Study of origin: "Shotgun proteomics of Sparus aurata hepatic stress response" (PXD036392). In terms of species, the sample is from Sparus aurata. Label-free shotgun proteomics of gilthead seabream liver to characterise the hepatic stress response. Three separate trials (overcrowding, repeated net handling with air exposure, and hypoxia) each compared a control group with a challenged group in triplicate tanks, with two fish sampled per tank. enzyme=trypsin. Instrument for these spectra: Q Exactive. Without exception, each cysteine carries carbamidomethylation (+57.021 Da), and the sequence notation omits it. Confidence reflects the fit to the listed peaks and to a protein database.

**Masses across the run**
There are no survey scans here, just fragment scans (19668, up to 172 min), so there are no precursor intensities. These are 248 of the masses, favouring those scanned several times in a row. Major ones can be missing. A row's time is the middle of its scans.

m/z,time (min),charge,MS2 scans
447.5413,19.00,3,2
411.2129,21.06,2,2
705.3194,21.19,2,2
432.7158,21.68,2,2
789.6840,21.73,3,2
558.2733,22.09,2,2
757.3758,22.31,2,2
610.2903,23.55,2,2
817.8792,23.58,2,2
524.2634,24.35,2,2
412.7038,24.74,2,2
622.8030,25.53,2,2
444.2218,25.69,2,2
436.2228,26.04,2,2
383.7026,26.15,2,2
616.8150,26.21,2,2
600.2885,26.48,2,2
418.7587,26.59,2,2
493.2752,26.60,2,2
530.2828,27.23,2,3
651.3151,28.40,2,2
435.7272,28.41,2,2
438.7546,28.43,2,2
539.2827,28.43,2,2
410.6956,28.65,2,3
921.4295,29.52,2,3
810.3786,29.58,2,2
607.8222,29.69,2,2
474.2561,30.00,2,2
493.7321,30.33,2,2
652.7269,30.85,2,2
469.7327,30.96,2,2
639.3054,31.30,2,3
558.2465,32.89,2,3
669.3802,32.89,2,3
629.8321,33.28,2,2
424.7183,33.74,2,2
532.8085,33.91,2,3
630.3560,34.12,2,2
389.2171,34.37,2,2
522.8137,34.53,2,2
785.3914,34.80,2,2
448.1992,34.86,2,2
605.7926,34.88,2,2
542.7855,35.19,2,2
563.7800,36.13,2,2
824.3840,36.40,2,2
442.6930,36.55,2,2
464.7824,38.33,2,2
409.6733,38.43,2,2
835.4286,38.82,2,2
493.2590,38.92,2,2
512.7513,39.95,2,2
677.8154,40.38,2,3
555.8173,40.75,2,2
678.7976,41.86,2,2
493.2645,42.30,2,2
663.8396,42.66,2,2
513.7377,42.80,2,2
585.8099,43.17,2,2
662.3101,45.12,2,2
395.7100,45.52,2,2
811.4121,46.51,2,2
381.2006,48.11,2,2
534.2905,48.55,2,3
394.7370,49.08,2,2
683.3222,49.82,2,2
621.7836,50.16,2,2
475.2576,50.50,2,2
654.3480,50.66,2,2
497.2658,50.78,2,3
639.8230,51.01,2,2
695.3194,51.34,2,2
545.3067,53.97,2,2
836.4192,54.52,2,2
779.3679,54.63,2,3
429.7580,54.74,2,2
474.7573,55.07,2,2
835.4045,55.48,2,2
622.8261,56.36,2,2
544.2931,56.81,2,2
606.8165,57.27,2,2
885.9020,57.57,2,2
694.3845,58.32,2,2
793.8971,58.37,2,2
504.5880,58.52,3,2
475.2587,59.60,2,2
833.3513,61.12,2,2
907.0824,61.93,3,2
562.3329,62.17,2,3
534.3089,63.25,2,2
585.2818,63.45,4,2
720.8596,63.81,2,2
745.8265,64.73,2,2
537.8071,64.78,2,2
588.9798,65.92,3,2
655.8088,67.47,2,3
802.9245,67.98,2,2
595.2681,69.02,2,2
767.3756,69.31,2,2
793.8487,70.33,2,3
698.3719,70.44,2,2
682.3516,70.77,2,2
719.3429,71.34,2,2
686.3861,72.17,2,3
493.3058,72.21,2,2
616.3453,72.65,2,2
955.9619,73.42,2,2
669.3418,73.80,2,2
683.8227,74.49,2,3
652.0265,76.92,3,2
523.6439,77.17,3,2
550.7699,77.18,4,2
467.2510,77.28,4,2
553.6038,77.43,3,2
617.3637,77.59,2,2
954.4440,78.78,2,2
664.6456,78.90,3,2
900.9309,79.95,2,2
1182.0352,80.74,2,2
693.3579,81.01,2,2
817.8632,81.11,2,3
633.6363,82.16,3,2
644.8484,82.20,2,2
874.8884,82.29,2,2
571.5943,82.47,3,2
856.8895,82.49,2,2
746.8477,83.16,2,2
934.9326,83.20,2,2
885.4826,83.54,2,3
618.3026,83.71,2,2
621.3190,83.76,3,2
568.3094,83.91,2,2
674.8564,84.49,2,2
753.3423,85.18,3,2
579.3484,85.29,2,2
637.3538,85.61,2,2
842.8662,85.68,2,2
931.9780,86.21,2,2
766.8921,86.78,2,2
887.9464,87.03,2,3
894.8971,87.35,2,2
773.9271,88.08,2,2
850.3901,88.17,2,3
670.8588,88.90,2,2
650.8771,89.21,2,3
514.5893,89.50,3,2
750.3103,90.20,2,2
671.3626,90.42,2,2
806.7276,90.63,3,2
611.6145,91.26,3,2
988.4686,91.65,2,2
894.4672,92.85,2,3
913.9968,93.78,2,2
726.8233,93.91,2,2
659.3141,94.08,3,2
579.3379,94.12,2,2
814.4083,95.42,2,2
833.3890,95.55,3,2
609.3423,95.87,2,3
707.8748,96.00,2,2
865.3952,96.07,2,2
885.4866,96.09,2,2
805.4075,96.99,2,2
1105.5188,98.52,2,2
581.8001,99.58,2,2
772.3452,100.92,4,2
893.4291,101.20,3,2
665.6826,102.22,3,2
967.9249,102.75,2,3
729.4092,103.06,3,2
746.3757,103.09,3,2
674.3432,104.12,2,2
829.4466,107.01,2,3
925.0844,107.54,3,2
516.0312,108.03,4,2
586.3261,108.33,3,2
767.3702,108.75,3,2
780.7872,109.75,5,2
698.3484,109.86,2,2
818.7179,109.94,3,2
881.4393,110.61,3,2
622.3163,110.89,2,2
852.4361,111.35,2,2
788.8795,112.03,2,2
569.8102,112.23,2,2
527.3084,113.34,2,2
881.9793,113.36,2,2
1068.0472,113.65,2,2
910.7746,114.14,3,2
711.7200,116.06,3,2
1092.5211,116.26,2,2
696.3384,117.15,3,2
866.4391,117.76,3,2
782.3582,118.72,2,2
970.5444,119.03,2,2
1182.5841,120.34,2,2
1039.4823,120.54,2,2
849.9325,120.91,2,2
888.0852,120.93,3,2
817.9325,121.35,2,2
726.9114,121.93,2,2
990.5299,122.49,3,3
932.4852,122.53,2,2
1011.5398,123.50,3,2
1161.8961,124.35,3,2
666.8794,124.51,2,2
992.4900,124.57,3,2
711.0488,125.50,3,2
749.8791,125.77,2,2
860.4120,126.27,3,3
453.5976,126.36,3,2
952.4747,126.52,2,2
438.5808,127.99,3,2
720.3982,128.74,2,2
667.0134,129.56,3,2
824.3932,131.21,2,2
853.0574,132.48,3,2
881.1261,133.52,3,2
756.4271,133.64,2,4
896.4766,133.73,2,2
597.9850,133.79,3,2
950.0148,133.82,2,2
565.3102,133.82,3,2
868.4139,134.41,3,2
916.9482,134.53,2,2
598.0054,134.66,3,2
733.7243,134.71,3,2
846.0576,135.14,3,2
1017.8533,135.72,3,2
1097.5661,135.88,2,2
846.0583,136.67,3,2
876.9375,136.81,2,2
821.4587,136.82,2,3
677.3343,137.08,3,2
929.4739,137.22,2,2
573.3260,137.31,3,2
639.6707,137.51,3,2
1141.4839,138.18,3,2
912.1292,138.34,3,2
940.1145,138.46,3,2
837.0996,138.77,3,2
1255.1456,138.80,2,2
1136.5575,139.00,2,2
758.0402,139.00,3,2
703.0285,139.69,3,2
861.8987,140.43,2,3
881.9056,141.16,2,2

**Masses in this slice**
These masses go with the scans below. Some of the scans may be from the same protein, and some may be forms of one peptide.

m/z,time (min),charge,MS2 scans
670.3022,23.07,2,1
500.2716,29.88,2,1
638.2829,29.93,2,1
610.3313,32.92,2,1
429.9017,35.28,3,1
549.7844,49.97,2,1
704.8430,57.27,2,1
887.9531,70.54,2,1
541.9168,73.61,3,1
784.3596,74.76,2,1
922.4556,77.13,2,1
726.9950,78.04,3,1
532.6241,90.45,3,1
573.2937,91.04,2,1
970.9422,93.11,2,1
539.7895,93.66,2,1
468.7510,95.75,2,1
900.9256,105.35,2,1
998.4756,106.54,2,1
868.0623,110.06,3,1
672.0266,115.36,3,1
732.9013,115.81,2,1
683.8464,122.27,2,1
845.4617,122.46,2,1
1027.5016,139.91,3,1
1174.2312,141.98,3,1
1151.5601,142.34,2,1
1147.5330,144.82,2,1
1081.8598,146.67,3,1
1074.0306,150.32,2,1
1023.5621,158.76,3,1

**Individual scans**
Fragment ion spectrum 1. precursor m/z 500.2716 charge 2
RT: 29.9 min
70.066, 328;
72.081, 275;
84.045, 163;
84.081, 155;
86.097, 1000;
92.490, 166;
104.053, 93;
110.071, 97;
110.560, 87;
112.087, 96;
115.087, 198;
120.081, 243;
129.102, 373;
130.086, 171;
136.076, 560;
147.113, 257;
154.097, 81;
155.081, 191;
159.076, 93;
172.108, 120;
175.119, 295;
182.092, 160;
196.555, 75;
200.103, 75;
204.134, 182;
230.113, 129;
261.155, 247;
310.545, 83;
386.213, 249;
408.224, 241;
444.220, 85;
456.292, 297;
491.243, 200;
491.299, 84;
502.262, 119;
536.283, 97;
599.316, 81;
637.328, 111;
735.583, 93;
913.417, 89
Proposed sequence: unidentified

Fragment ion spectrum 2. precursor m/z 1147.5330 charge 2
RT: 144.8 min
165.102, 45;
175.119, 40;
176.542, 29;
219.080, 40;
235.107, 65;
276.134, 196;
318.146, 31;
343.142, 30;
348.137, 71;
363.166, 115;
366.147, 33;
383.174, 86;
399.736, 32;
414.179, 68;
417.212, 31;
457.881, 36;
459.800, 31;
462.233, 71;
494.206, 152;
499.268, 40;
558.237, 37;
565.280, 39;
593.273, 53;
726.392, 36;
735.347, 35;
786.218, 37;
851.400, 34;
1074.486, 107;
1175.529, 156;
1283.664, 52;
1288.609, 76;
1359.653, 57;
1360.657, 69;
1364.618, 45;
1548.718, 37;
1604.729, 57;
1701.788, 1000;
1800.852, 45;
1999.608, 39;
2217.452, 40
Proposed sequence: MSFQVPGGMAITGCMLQFYR
Chance of being right: 99%
Peaks accounted for: y1 = 175.119, y5 = 726.392, y8 = 1074.486, y9 = 1175.529, y10 = 1288.609, y11 = 1359.653, y14 = 1604.729, y15 = 1701.788, y15^2 = 851.400, y16 = 1800.852, b2 = 219.080, b3 = 366.147, b4 = 494.206, b5 = 593.273, b3-H2O = 348.137, a5 = 565.280, SF internal = 235.107, FQ internal = 276.134, PGGM internal = 343.142, SFQ internal = 363.166, PGGMA internal = 414.179, SFQV internal = 462.233, y11 iso1 = 1360.657

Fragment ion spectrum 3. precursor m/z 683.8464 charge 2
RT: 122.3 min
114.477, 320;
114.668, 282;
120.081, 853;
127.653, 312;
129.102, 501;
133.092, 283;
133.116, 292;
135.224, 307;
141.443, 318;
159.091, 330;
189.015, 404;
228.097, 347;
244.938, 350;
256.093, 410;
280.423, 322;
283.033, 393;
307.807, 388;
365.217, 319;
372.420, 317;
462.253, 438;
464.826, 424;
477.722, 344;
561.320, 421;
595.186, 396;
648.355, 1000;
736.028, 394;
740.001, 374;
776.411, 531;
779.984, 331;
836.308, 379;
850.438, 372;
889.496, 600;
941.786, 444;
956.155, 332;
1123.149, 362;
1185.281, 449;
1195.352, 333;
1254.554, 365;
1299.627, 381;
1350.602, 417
Proposed sequence: DGTGFLQSVLSDK
Chance of being right: 90%
Peaks accounted for: y4 = 462.253, y5 = 561.320, y6 = 648.355, y7 = 776.411, y8 = 889.496, y1-H2O = 129.102, b3-H2O = 256.093, imm F = 120.081

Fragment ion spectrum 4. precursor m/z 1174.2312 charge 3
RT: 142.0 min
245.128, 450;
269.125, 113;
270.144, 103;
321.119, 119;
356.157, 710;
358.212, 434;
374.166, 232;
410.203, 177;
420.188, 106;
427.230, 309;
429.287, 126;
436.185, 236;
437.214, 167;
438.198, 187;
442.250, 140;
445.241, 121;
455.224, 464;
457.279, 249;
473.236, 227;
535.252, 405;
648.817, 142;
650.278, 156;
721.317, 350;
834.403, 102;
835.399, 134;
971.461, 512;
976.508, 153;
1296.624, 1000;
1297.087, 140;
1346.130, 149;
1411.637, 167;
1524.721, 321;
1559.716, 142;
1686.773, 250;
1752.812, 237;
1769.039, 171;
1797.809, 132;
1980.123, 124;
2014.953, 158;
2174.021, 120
Proposed sequence: SQGTVPFLVSCTAGTTVQGAFDPLDHIADVCEK
Chance of being right: 90%
Peaks accounted for: y3 = 436.185, y4 = 535.252, y5 = 650.278, y6 = 721.317, y7 = 834.403, y8 = 971.461, y11 = 1296.624, y11^2 = 648.817, y12 = 1411.637, y15 = 1686.773, y18 = 2014.953, y25^2 = 1346.130, y28^2 = 1524.721, b4 = 374.166, b5 = 473.236, y16-NH3 = 1797.809, b4-H2O = 356.157, b5-H2O = 455.224, a5 = 445.241, PF internal = 245.128, PFL internal = 358.212, DHIA internal = 437.214, VPFL internal = 457.279

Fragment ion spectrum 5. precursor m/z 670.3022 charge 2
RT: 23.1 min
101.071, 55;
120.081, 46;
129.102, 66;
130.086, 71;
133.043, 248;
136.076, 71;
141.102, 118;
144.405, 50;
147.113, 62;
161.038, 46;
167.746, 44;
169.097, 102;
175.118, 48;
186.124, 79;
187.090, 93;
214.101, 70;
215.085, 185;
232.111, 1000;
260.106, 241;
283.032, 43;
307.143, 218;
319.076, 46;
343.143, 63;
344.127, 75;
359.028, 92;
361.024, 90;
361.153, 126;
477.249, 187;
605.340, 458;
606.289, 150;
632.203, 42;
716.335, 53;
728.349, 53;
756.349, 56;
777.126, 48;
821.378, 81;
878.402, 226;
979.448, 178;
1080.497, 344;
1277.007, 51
Proposed sequence: CVTTGSQEGLCK
Chance of being right: 99%
Peaks accounted for: y1 = 147.113, y2 = 307.143, y4 = 477.249, y5 = 606.289, y7 = 821.378, y8 = 878.402, y9 = 979.448, y10 = 1080.497, b2 = 260.106, b3 = 361.153, y1-H2O = 129.102, y1-NH3 = 130.086, y6-H2O = 716.335, b3-H2O = 343.143, a1 = 133.043, a2 = 232.111, imm Q = 101.071

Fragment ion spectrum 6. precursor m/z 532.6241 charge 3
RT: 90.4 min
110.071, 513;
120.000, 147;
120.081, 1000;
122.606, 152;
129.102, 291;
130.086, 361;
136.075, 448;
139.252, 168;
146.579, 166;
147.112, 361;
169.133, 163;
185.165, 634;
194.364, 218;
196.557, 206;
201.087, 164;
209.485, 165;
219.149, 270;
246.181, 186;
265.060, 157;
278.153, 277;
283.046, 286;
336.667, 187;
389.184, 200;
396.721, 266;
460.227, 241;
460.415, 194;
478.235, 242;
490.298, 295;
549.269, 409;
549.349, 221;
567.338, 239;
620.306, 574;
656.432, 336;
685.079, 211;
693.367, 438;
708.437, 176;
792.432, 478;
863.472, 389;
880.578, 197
Proposed sequence: VPRPVQDALAAAEMK
Chance of being right: 99%
Peaks accounted for: y1 = 147.112, y2 = 278.153, y4 = 478.235, y5 = 549.269, y6 = 620.306, y9^2 = 460.227, b5 = 549.349, b7 = 792.432, b7^2 = 396.721, b8 = 863.472, y1-H2O = 129.102, y1-NH3 = 130.086, y3-H2O = 389.184, a2 = 169.133, PRPVQD internal = 693.367

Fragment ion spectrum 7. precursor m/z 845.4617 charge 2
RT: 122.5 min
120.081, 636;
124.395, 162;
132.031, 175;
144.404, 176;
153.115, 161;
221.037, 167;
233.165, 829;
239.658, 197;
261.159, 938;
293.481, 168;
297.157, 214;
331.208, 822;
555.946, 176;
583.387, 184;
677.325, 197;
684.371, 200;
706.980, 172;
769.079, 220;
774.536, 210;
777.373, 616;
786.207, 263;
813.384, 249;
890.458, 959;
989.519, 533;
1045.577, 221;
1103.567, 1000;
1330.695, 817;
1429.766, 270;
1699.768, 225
Proposed sequence: LFVGGLNVLTTEDGVR
Chance of being right: 90%
Peaks accounted for: y3 = 331.208, y7 = 777.373, y8 = 890.458, y9 = 989.519, y10 = 1103.567, y13 = 1330.695, y14 = 1429.766, b2 = 261.159, b7-NH3 = 684.371, a2 = 233.165, imm F = 120.081

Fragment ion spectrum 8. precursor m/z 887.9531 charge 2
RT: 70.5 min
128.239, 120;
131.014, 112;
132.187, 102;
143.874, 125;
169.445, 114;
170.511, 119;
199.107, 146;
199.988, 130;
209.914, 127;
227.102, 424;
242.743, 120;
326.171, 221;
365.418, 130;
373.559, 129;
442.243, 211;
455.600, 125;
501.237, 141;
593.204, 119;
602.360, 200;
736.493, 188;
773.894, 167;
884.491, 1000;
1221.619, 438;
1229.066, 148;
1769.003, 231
Proposed sequence: VEPEVSSYPGQTVNLR
Chance of being right: 90%
Peaks accounted for: y5 = 602.360, y8 = 884.491, y11 = 1221.619, y14^2 = 773.894, b3 = 326.171

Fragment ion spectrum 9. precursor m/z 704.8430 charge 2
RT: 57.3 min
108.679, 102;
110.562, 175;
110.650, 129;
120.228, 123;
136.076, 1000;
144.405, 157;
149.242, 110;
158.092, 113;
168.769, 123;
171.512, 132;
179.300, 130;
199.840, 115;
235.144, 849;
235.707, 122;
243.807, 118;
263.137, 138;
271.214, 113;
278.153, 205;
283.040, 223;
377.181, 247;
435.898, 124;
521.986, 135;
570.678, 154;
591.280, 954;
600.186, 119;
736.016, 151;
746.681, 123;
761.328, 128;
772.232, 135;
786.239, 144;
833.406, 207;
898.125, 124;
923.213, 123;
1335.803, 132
Proposed sequence: YVNAQEIPTDMK
Chance of being right: 90%
Peaks accounted for: y2 = 278.153, y5 = 591.280, y7 = 833.406, b2 = 263.137, b3 = 377.181, a2 = 235.144, imm Y = 136.076

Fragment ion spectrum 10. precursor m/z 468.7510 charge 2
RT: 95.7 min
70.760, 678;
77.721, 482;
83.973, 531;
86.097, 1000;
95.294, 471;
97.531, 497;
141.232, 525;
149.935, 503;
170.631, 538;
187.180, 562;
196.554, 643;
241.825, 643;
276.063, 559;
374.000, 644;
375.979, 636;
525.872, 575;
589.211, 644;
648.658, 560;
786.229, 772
Proposed sequence: no confident match

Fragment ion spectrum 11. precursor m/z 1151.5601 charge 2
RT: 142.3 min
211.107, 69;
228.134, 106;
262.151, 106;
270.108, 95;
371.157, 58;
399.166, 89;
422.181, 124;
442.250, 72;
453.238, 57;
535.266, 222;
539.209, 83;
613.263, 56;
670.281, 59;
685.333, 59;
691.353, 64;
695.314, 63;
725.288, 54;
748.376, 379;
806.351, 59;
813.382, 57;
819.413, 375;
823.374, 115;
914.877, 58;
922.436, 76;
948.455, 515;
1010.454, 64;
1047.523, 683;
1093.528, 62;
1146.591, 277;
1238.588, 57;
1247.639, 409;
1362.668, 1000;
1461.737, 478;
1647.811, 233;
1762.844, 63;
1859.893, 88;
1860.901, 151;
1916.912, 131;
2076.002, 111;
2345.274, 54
Proposed sequence: VQGTGPDWVDTVVEAGGVLCSR
Chance of being right: 99%
Peaks accounted for: y2 = 262.151, y3 = 422.181, y4 = 535.266, y6 = 691.353, y7 = 748.376, y8 = 819.413, y9 = 948.455, y10 = 1047.523, y11 = 1146.591, y12 = 1247.639, y13 = 1362.668, y14 = 1461.737, y15 = 1647.811, y16 = 1762.844, y17 = 1859.893, y18 = 1916.912, b2 = 228.134, b2-NH3 = 211.107, b8-H2O = 823.374, b9-H2O = 922.436, GPD internal = 270.108, TGPD internal = 371.157, PDW internal = 399.166, PDWVD internal = 613.263, y17 iso1 = 1860.901

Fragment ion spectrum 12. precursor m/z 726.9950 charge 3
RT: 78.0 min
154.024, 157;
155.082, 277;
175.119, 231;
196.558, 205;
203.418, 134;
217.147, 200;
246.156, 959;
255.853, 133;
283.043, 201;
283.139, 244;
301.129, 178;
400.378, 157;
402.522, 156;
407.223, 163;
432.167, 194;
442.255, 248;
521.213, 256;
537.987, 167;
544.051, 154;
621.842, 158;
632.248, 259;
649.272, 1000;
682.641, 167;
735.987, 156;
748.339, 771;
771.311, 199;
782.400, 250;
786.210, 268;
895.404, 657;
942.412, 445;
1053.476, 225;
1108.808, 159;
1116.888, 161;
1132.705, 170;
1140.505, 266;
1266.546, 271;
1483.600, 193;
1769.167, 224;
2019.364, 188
Proposed sequence: GPQLYHMDPSGTFVQCDAR
Chance of being right: 99%
Peaks accounted for: y1 = 175.119, y2 = 246.156, y4 = 521.213, y5 = 649.272, y6 = 748.339, y7 = 895.404, y9 = 1053.476, y10 = 1140.505, b2 = 155.082, b3 = 283.139, b8 = 942.412, y5-NH3 = 632.248, b12-H2O = 1266.546, YH internal = 301.129, YHM internal = 432.167

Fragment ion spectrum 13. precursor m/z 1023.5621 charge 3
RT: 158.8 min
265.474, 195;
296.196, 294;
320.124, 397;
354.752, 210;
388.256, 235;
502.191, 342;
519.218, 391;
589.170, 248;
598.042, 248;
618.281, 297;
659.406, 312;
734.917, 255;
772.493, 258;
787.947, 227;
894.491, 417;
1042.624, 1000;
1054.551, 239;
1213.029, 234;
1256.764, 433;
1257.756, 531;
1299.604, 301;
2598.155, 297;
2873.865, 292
Proposed sequence: GFDQAPVVDEAGLILGMVTLGNVLASILAGK
Chance of being right: 90%
Peaks accounted for: y4 = 388.256, y7 = 659.406, y8 = 772.493, y11 = 1042.624, y13 = 1256.764, b3 = 320.124, b5 = 519.218, b13 = 1299.604, b5-NH3 = 502.191, PVV internal = 296.196

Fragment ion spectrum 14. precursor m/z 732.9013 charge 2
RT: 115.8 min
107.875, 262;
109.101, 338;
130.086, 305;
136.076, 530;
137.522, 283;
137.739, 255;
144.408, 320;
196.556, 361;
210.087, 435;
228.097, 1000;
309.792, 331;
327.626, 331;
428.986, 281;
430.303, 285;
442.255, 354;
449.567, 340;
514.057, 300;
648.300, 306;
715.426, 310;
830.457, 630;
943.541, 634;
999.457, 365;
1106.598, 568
Proposed sequence: GSTIYIDDGLIGLK
Chance of being right: 90%
Peaks accounted for: y4 = 430.303, y7 = 715.426, y8 = 830.457, y9 = 943.541, y10 = 1106.598, y1-NH3 = 130.086, b3-H2O = 228.097, imm Y = 136.076

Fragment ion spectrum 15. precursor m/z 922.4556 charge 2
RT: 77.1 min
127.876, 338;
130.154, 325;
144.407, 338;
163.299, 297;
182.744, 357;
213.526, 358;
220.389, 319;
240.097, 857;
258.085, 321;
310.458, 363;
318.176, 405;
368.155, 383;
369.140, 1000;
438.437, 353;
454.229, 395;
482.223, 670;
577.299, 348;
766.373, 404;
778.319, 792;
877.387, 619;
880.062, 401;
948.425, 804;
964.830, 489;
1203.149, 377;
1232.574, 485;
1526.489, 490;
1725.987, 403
Proposed sequence: QQEILNGIAVTDEN[+0.9840]GNK
Chance of being right: 85%
Peaks accounted for: y3 = 318.176, y7 = 778.319, y8 = 877.387, y9 = 948.425, y12 = 1232.574, b2-NH3 = 240.097, b3-H2O = 368.155, b3-NH3 = 369.140, b4-NH3 = 482.223, b7-NH3 = 766.373

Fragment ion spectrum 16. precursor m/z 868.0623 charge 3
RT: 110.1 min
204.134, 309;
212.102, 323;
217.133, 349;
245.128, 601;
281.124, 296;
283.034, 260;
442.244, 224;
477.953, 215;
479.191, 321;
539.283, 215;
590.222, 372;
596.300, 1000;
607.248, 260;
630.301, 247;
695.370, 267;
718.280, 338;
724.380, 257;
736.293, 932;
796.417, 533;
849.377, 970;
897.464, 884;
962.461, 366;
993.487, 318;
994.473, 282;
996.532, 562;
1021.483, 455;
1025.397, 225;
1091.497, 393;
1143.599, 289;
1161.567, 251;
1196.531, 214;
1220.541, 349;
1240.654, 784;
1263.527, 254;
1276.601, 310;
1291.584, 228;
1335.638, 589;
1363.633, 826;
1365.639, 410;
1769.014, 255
Proposed sequence: NPSNPLAHYDTTAEEILEQCDGK
Chance of being right: 99%
Peaks accounted for: y2 = 204.134, y4 = 479.191, y5 = 607.248, y6 = 736.293, y7 = 849.377, y8 = 962.461, y9 = 1091.497, y10 = 1220.541, y11 = 1291.584, b2 = 212.102, b9 = 994.473, y5-NH3 = 590.222, y6-H2O = 718.280, b3-H2O = 281.124

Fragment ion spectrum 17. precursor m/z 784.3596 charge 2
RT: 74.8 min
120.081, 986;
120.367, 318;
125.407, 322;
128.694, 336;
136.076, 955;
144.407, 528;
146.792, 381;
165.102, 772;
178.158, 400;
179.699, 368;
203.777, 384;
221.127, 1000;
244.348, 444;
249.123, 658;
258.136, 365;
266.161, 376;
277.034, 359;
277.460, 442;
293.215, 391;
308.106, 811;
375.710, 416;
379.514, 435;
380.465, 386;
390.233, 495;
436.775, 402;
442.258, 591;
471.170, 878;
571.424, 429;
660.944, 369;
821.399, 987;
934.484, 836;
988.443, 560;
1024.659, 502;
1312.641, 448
Proposed sequence: FCYYIGATSDAATK
Chance of being right: 90%
Peaks accounted for: y4 = 390.233, y9 = 821.399, y10 = 934.484, b2 = 308.106, b3 = 471.170, imm F = 120.081, imm Y = 136.076

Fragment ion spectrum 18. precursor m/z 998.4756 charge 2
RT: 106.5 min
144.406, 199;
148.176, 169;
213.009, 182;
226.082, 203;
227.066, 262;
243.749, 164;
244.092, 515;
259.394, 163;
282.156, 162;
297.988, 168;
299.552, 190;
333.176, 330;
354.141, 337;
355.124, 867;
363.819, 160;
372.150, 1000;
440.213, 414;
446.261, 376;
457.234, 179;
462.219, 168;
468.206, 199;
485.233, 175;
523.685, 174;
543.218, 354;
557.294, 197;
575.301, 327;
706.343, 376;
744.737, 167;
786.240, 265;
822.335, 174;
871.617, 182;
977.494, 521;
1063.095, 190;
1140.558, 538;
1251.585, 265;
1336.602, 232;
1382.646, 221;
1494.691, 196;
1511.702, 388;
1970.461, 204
Proposed sequence: QDQIENQYGTLMELGEK
Chance of being right: 90%
Peaks accounted for: y3 = 333.176, y4 = 446.261, y5 = 575.301, y6 = 706.343, y9 = 977.494, y10 = 1140.558, y13 = 1511.702, b2 = 244.092, b3 = 372.150, b4 = 485.233, y5-H2O = 557.294, y11-NH3 = 1251.585, b2-H2O = 226.082, b2-NH3 = 227.066, b3-H2O = 354.141, b3-NH3 = 355.124, b4-NH3 = 468.206

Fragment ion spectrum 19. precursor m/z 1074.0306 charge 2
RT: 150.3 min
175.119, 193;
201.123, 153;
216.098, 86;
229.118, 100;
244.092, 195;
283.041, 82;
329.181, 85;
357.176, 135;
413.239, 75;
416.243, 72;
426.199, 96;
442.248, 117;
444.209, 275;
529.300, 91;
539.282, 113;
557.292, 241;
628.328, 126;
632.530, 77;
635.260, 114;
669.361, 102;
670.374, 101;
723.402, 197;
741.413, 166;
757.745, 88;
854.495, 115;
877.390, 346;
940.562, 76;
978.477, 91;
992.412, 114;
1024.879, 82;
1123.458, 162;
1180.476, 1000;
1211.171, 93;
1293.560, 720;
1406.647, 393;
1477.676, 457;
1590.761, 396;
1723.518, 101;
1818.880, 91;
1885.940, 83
Proposed sequence: SLQDIIAILGMDELSEEDR
Chance of being right: 99%
Peaks accounted for: y1 = 175.119, y5 = 635.260, y7 = 877.390, y8 = 992.412, y9 = 1123.458, y10 = 1180.476, y11 = 1293.560, y12 = 1406.647, y13 = 1477.676, y14 = 1590.761, y16 = 1818.880, b2 = 201.123, b3 = 329.181, b4 = 444.209, b5 = 557.292, b6 = 670.374, b7 = 741.413, b8 = 854.495, b4-H2O = 426.199, b5-H2O = 539.282, b7-H2O = 723.402, a5 = 529.300, QD-CO internal = 216.098, DI internal = 229.118, QD internal = 244.092, LQD internal = 357.176, DIIA internal = 413.239

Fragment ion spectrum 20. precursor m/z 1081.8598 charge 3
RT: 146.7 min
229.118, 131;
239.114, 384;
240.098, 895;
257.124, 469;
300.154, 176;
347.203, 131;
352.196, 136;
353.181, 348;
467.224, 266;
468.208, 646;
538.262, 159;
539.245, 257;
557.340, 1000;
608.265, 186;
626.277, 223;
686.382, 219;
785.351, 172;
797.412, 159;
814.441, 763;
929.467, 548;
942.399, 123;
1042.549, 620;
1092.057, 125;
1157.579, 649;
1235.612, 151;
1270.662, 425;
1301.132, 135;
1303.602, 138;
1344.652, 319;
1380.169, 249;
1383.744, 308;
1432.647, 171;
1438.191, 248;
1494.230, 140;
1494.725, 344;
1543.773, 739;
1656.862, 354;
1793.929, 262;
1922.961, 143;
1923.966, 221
Proposed sequence: QQLDASMADTFLEHLCLLDIDQEPITAR
Chance of being right: 99%
Peaks accounted for: y3 = 347.203, y5 = 557.340, y6 = 686.382, y7 = 814.441, y8 = 929.467, y9 = 1042.549, y10 = 1157.579, y11 = 1270.662, y12 = 1383.744, y13 = 1543.773, y14 = 1656.862, y15 = 1793.929, y16 = 1922.961, y18^2 = 1092.057, y21^2 = 1235.612, y22^2 = 1301.132, y23^2 = 1344.652, y24^2 = 1380.169, y26^2 = 1494.230, b2 = 257.124, y7-NH3 = 797.412, b2-H2O = 239.114, b2-NH3 = 240.098, b3-H2O = 352.196, b3-NH3 = 353.181, b4-H2O = 467.224, b4-NH3 = 468.208, b5-H2O = 538.262, b5-NH3 = 539.245, b6-NH3 = 626.277, b9-H2O = 942.399, b12-H2O = 1303.602, b13-H2O = 1432.647, b14-H2O^2 = 785.351, LD internal = 229.118, LDA internal = 300.154, y26^2 iso1 = 1494.725, y16 iso1 = 1923.966

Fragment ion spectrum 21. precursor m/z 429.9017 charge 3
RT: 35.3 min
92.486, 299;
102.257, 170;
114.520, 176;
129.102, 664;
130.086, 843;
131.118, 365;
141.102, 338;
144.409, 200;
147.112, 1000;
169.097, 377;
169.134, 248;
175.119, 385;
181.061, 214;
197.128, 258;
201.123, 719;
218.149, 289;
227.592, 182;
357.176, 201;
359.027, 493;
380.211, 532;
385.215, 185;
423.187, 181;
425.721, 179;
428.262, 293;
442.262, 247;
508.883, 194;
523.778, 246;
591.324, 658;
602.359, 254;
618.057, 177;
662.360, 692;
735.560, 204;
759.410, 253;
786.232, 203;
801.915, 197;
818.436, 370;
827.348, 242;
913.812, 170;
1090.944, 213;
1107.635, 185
Proposed sequence: LQDLTDRDLAK
Chance of being right: 99%
Peaks accounted for: y1 = 147.112, y2 = 218.149, y5 = 602.359, y7 = 818.436, y9^2 = 523.778, b3 = 357.176, y1-H2O = 129.102, y1-NH3 = 130.086, y2-NH3 = 201.123

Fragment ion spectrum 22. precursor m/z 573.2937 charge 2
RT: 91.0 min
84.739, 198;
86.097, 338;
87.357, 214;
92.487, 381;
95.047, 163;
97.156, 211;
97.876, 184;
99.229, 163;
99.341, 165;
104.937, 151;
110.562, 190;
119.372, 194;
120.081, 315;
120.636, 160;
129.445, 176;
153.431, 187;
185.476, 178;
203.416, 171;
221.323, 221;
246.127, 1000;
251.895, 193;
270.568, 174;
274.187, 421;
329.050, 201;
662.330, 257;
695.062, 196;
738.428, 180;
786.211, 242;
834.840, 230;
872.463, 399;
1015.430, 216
Proposed sequence: CLPLCLDVR
Chance of being right: 90%
Peaks accounted for: y2 = 274.187, y5 = 662.330, y7 = 872.463, a2 = 246.127, imm L/I = 86.097

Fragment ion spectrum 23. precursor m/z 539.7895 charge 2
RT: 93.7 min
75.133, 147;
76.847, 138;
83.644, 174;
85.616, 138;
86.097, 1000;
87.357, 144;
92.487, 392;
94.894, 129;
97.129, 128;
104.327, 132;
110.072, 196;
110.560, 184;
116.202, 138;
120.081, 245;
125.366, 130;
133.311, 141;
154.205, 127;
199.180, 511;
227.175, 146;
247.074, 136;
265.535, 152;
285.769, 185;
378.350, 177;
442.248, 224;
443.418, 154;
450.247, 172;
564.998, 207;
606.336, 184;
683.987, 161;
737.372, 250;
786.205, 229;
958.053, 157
Proposed sequence: LIDMGVAGFR
Chance of being right: 90%
Peaks accounted for: y4 = 450.247, y6 = 606.336, y7 = 737.372, b2 = 227.175, a2 = 199.180, imm L/I = 86.097, imm F = 120.081

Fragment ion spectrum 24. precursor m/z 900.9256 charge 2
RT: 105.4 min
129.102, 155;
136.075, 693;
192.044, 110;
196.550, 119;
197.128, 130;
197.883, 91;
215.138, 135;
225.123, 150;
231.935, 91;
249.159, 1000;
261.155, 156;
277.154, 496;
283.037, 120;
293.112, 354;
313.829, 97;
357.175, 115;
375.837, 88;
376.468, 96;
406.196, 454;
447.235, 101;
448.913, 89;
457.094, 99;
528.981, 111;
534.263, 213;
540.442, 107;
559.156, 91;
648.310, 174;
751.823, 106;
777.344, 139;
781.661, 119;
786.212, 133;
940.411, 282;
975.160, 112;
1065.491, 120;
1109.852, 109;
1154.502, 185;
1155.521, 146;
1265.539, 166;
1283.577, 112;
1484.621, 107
Proposed sequence: IYEIQDVYENSWNK
Chance of being right: 99%
Peaks accounted for: y2 = 261.155, y3 = 447.235, y4 = 534.263, y5 = 648.310, y6 = 777.344, y7 = 940.411, y9 = 1154.502, b2 = 277.154, b3 = 406.196, y1-H2O = 129.102, y10-NH3 = 1265.539, a2 = 249.159, YE internal = 293.112, IQD internal = 357.175, imm Y = 136.075

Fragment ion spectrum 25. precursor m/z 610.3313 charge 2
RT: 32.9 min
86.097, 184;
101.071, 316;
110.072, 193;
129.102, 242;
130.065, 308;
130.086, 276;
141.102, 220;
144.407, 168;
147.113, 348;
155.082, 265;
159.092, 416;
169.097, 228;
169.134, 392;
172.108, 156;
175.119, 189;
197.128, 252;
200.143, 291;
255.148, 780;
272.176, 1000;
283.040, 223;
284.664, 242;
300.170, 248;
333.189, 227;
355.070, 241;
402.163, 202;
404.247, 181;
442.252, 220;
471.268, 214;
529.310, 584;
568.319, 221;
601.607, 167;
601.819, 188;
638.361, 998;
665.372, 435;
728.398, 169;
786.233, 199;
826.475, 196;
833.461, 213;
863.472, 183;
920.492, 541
Proposed sequence: WLGPQPHSAVK
Chance of being right: 98%
Peaks accounted for: y1 = 147.113, y4 = 404.247, y6 = 638.361, y8 = 863.472, y9 = 920.492, b2 = 300.170, y1-H2O = 129.102, y1-NH3 = 130.086, a2 = 272.176, precursor-NH3^2 = 601.819, imm L/I = 86.097, imm Q = 101.071, imm H = 110.072, imm W = 159.092

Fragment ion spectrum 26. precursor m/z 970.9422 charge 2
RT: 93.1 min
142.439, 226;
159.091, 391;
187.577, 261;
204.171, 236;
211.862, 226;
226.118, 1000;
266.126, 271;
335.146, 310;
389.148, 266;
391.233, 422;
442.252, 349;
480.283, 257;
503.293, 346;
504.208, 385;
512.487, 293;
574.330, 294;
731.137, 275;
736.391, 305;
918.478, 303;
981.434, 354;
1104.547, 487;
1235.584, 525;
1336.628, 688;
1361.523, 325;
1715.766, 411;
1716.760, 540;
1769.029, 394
Proposed sequence: PQYDTTMADACIALSQR
Chance of being right: 99%
Peaks accounted for: y4 = 503.293, y5 = 574.330, y8 = 918.478, y10 = 1104.547, y11 = 1235.584, y12 = 1336.628, y15 = 1715.766, b2 = 226.118, b4 = 504.208, MADA internal = 389.148, y15 iso1 = 1716.760

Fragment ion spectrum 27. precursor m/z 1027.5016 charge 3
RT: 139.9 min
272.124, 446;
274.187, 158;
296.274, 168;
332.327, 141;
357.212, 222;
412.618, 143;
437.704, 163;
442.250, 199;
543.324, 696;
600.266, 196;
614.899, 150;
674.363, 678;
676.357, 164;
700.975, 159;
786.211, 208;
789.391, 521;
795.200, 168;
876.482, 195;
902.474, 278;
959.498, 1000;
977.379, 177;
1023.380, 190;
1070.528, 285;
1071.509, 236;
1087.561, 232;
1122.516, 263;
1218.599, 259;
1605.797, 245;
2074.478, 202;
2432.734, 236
Proposed sequence: GVDILDGASIHSNDPLEEMQGLDMPTAVR
Chance of being right: 90%
Peaks accounted for: y2 = 274.187, y5 = 543.324, y6 = 674.363, y7 = 789.391, y8 = 902.474, y9 = 959.498, y10 = 1087.561, y11 = 1218.599, b3 = 272.124, y10-NH3 = 1070.528, PLEEM internal = 600.266

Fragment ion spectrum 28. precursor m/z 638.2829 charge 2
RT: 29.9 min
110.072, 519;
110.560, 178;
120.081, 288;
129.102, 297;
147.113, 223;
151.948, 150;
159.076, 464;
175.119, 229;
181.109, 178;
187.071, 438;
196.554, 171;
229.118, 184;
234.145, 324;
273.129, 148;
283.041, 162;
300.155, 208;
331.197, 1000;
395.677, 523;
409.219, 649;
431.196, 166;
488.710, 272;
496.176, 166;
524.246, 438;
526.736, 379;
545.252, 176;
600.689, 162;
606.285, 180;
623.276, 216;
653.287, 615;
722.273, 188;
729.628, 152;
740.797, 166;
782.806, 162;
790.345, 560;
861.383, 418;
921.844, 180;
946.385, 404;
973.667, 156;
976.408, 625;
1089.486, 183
Proposed sequence: GEIDAHEDSFR
Chance of being right: 99%
Peaks accounted for: y1 = 175.119, y3 = 409.219, y4 = 524.246, y5 = 653.287, y6 = 790.345, y6^2 = 395.677, y7 = 861.383, y7^2 = 431.196, y8 = 976.408, y8^2 = 488.710, y9 = 1089.486, y9^2 = 545.252, b2 = 187.071, b3 = 300.155, b6 = 623.276, a2 = 159.076, ID internal = 229.118, imm H = 110.072, imm F = 120.081

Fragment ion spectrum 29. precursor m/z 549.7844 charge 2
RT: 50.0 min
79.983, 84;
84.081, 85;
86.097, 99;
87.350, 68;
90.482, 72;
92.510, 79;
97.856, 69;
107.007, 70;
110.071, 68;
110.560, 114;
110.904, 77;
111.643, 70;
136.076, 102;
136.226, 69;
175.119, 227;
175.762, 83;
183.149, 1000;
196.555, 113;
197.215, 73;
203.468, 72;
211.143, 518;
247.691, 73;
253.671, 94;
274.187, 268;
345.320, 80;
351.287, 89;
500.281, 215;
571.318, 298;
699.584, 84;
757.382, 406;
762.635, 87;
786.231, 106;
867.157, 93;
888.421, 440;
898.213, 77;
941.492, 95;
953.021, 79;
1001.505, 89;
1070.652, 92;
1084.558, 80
Proposed sequence: PLMGEAPEVR
Chance of being right: 99%
Peaks accounted for: y1 = 175.119, y2 = 274.187, y4 = 500.281, y5 = 571.318, y7 = 757.382, y8 = 888.421, y9 = 1001.505, b2 = 211.143, a2 = 183.149, imm L/I = 86.097

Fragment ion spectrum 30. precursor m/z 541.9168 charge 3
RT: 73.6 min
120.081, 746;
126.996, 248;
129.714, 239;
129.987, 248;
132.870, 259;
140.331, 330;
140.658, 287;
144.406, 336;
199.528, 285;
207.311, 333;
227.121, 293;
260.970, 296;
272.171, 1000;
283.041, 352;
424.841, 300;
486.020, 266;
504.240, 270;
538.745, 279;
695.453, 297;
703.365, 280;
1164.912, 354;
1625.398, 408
Proposed sequence: unassigned

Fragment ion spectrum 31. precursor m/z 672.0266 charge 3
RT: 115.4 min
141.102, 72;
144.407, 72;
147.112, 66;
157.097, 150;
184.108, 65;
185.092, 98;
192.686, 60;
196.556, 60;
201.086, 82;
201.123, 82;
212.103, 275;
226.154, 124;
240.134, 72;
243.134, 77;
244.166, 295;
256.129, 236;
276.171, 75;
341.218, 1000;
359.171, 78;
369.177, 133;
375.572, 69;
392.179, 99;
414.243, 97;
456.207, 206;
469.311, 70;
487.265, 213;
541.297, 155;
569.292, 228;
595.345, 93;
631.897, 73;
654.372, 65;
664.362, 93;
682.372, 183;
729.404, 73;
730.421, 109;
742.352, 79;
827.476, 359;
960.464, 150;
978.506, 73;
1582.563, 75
Proposed sequence: SPAAELLYDINPNFKPPK
Chance of being right: 98%
Peaks accounted for: y1 = 147.112, y2 = 244.166, y3 = 341.218, y4 = 469.311, y6 = 730.421, y7 = 827.476, y7^2 = 414.243, b2 = 185.092, b3 = 256.129, b5 = 456.207, b6 = 569.292, b7 = 682.372, b9 = 960.464, y2-H2O = 226.154, b7-H2O = 664.362, a2 = 157.097, a6 = 541.297, NP-CO internal = 184.108, AE internal = 201.086, NP internal = 212.103, PAA internal = 240.134, EL internal = 243.134, FK internal = 276.171, PNF internal = 359.171, PAAE internal = 369.177, LYD internal = 392.179, PNFK internal = 487.265, PAAELL internal = 595.345

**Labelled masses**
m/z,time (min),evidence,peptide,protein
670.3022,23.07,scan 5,CVTTGSQEGLCK,AADAT
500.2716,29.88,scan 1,unknown,-
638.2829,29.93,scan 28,GEIDAHEDSFR,SPTAN1
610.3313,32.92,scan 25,WLGPQPHSAVK,gstk1
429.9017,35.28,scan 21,LQDLTDRDLAK,HYOU1
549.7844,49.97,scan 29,PLMGEAPEVR,SARDH
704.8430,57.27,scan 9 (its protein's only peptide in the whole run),YVNAQEIPTDMK,NDUFS8 (rests on one peptide)
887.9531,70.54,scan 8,VEPEVSSYPGQTVNLR,si:ch73-22o12.1
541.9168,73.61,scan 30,unknown,-
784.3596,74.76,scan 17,FCYYIGATSDAATK,MANF
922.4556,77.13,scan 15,QQEILNGIAVTDEN[+0.9840]GNK,SFXN2
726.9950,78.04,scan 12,GPQLYHMDPSGTFVQCDAR,PSMA5
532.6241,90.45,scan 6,VPRPVQDALAAAEMK,HYOU1
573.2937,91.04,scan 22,CLPLCLDVR,DECR2
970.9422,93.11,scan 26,PQYDTTMADACIALSQR,LTA4H
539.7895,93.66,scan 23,LIDMGVAGFR,Alpha-amylase (A0A671YDE8)
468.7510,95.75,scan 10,unknown,-
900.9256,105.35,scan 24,IYEIQDVYENSWNK,EIF3L
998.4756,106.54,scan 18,QDQIENQYGTLMELGEK,a variant or close relative of SPTAN1
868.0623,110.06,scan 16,NPSNPLAHYDTTAEEILEQCDGK,CBS
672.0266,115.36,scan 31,SPAAELLYDINPNFKPPK,NARS1
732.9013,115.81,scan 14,GSTIYIDDGLIGLK,PKLR
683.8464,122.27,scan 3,DGTGFLQSVLSDK,NARS1
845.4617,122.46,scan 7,LFVGGLNVLTTEDGVR,RRM domain-containing protein (A0A671Y6Y4)
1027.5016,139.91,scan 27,GVDILDGASIHSNDPLEEMQGLDMPTAVR,Plakophilin 3b (A0A671UC39)
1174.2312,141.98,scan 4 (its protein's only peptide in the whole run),SQGTVPFLVSCTAGTTVQGAFDPLDHIADVCEK,CSAD (rests on one peptide)
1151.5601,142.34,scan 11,VQGTGPDWVDTVVEAGGVLCSR,PKLR
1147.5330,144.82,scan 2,MSFQVPGGMAITGCMLQFYR,SFXN2
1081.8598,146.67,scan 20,QQLDASMADTFLEHLCLLDIDQEPITAR,PKLR
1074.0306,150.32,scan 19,SLQDIIAILGMDELSEEDR,ATP5F1B
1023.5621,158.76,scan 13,GFDQAPVVDEAGLILGMVTLGNVLASILAGK,CBS

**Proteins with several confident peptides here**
- Scans 2 and 15: 2 peptides of Sidoreflexin (SFXN2, A0A671XAI1). These scans cover residues 90-109 and 195-211 of its 316 residues.
- Scans 3 and 31: 2 peptides of Asparagine--tRNA ligase, cytoplasmic (NARS1, A0A671V3Q9). These scans cover residues 162-174 and 379-396 of its 559 residues.
- Scans 6 and 21: 2 peptides of Hypoxia up-regulated protein 1 (HYOU1, A0A671VD86). These scans cover residues 350-364 and 707-717 of its 989 residues.
- Scans 11, 14 and 20: 3 peptides of Pyruvate kinase (PKLR, A0A671X2A5). These scans cover residues 63-90 and 218-253 of its 579 residues.
- Scans 13 and 16: 2 peptides of Cystathionine beta-synthase (CBS, A0A671XCX4). These scans cover residues 249-271 and 466-496 of its 597 residues.
- Scans 18 and 28: 2 peptides of Spectrin alpha chain, non-erythrocytic 1 (SPTAN1, A0A671Y1K4) or of its close relatives.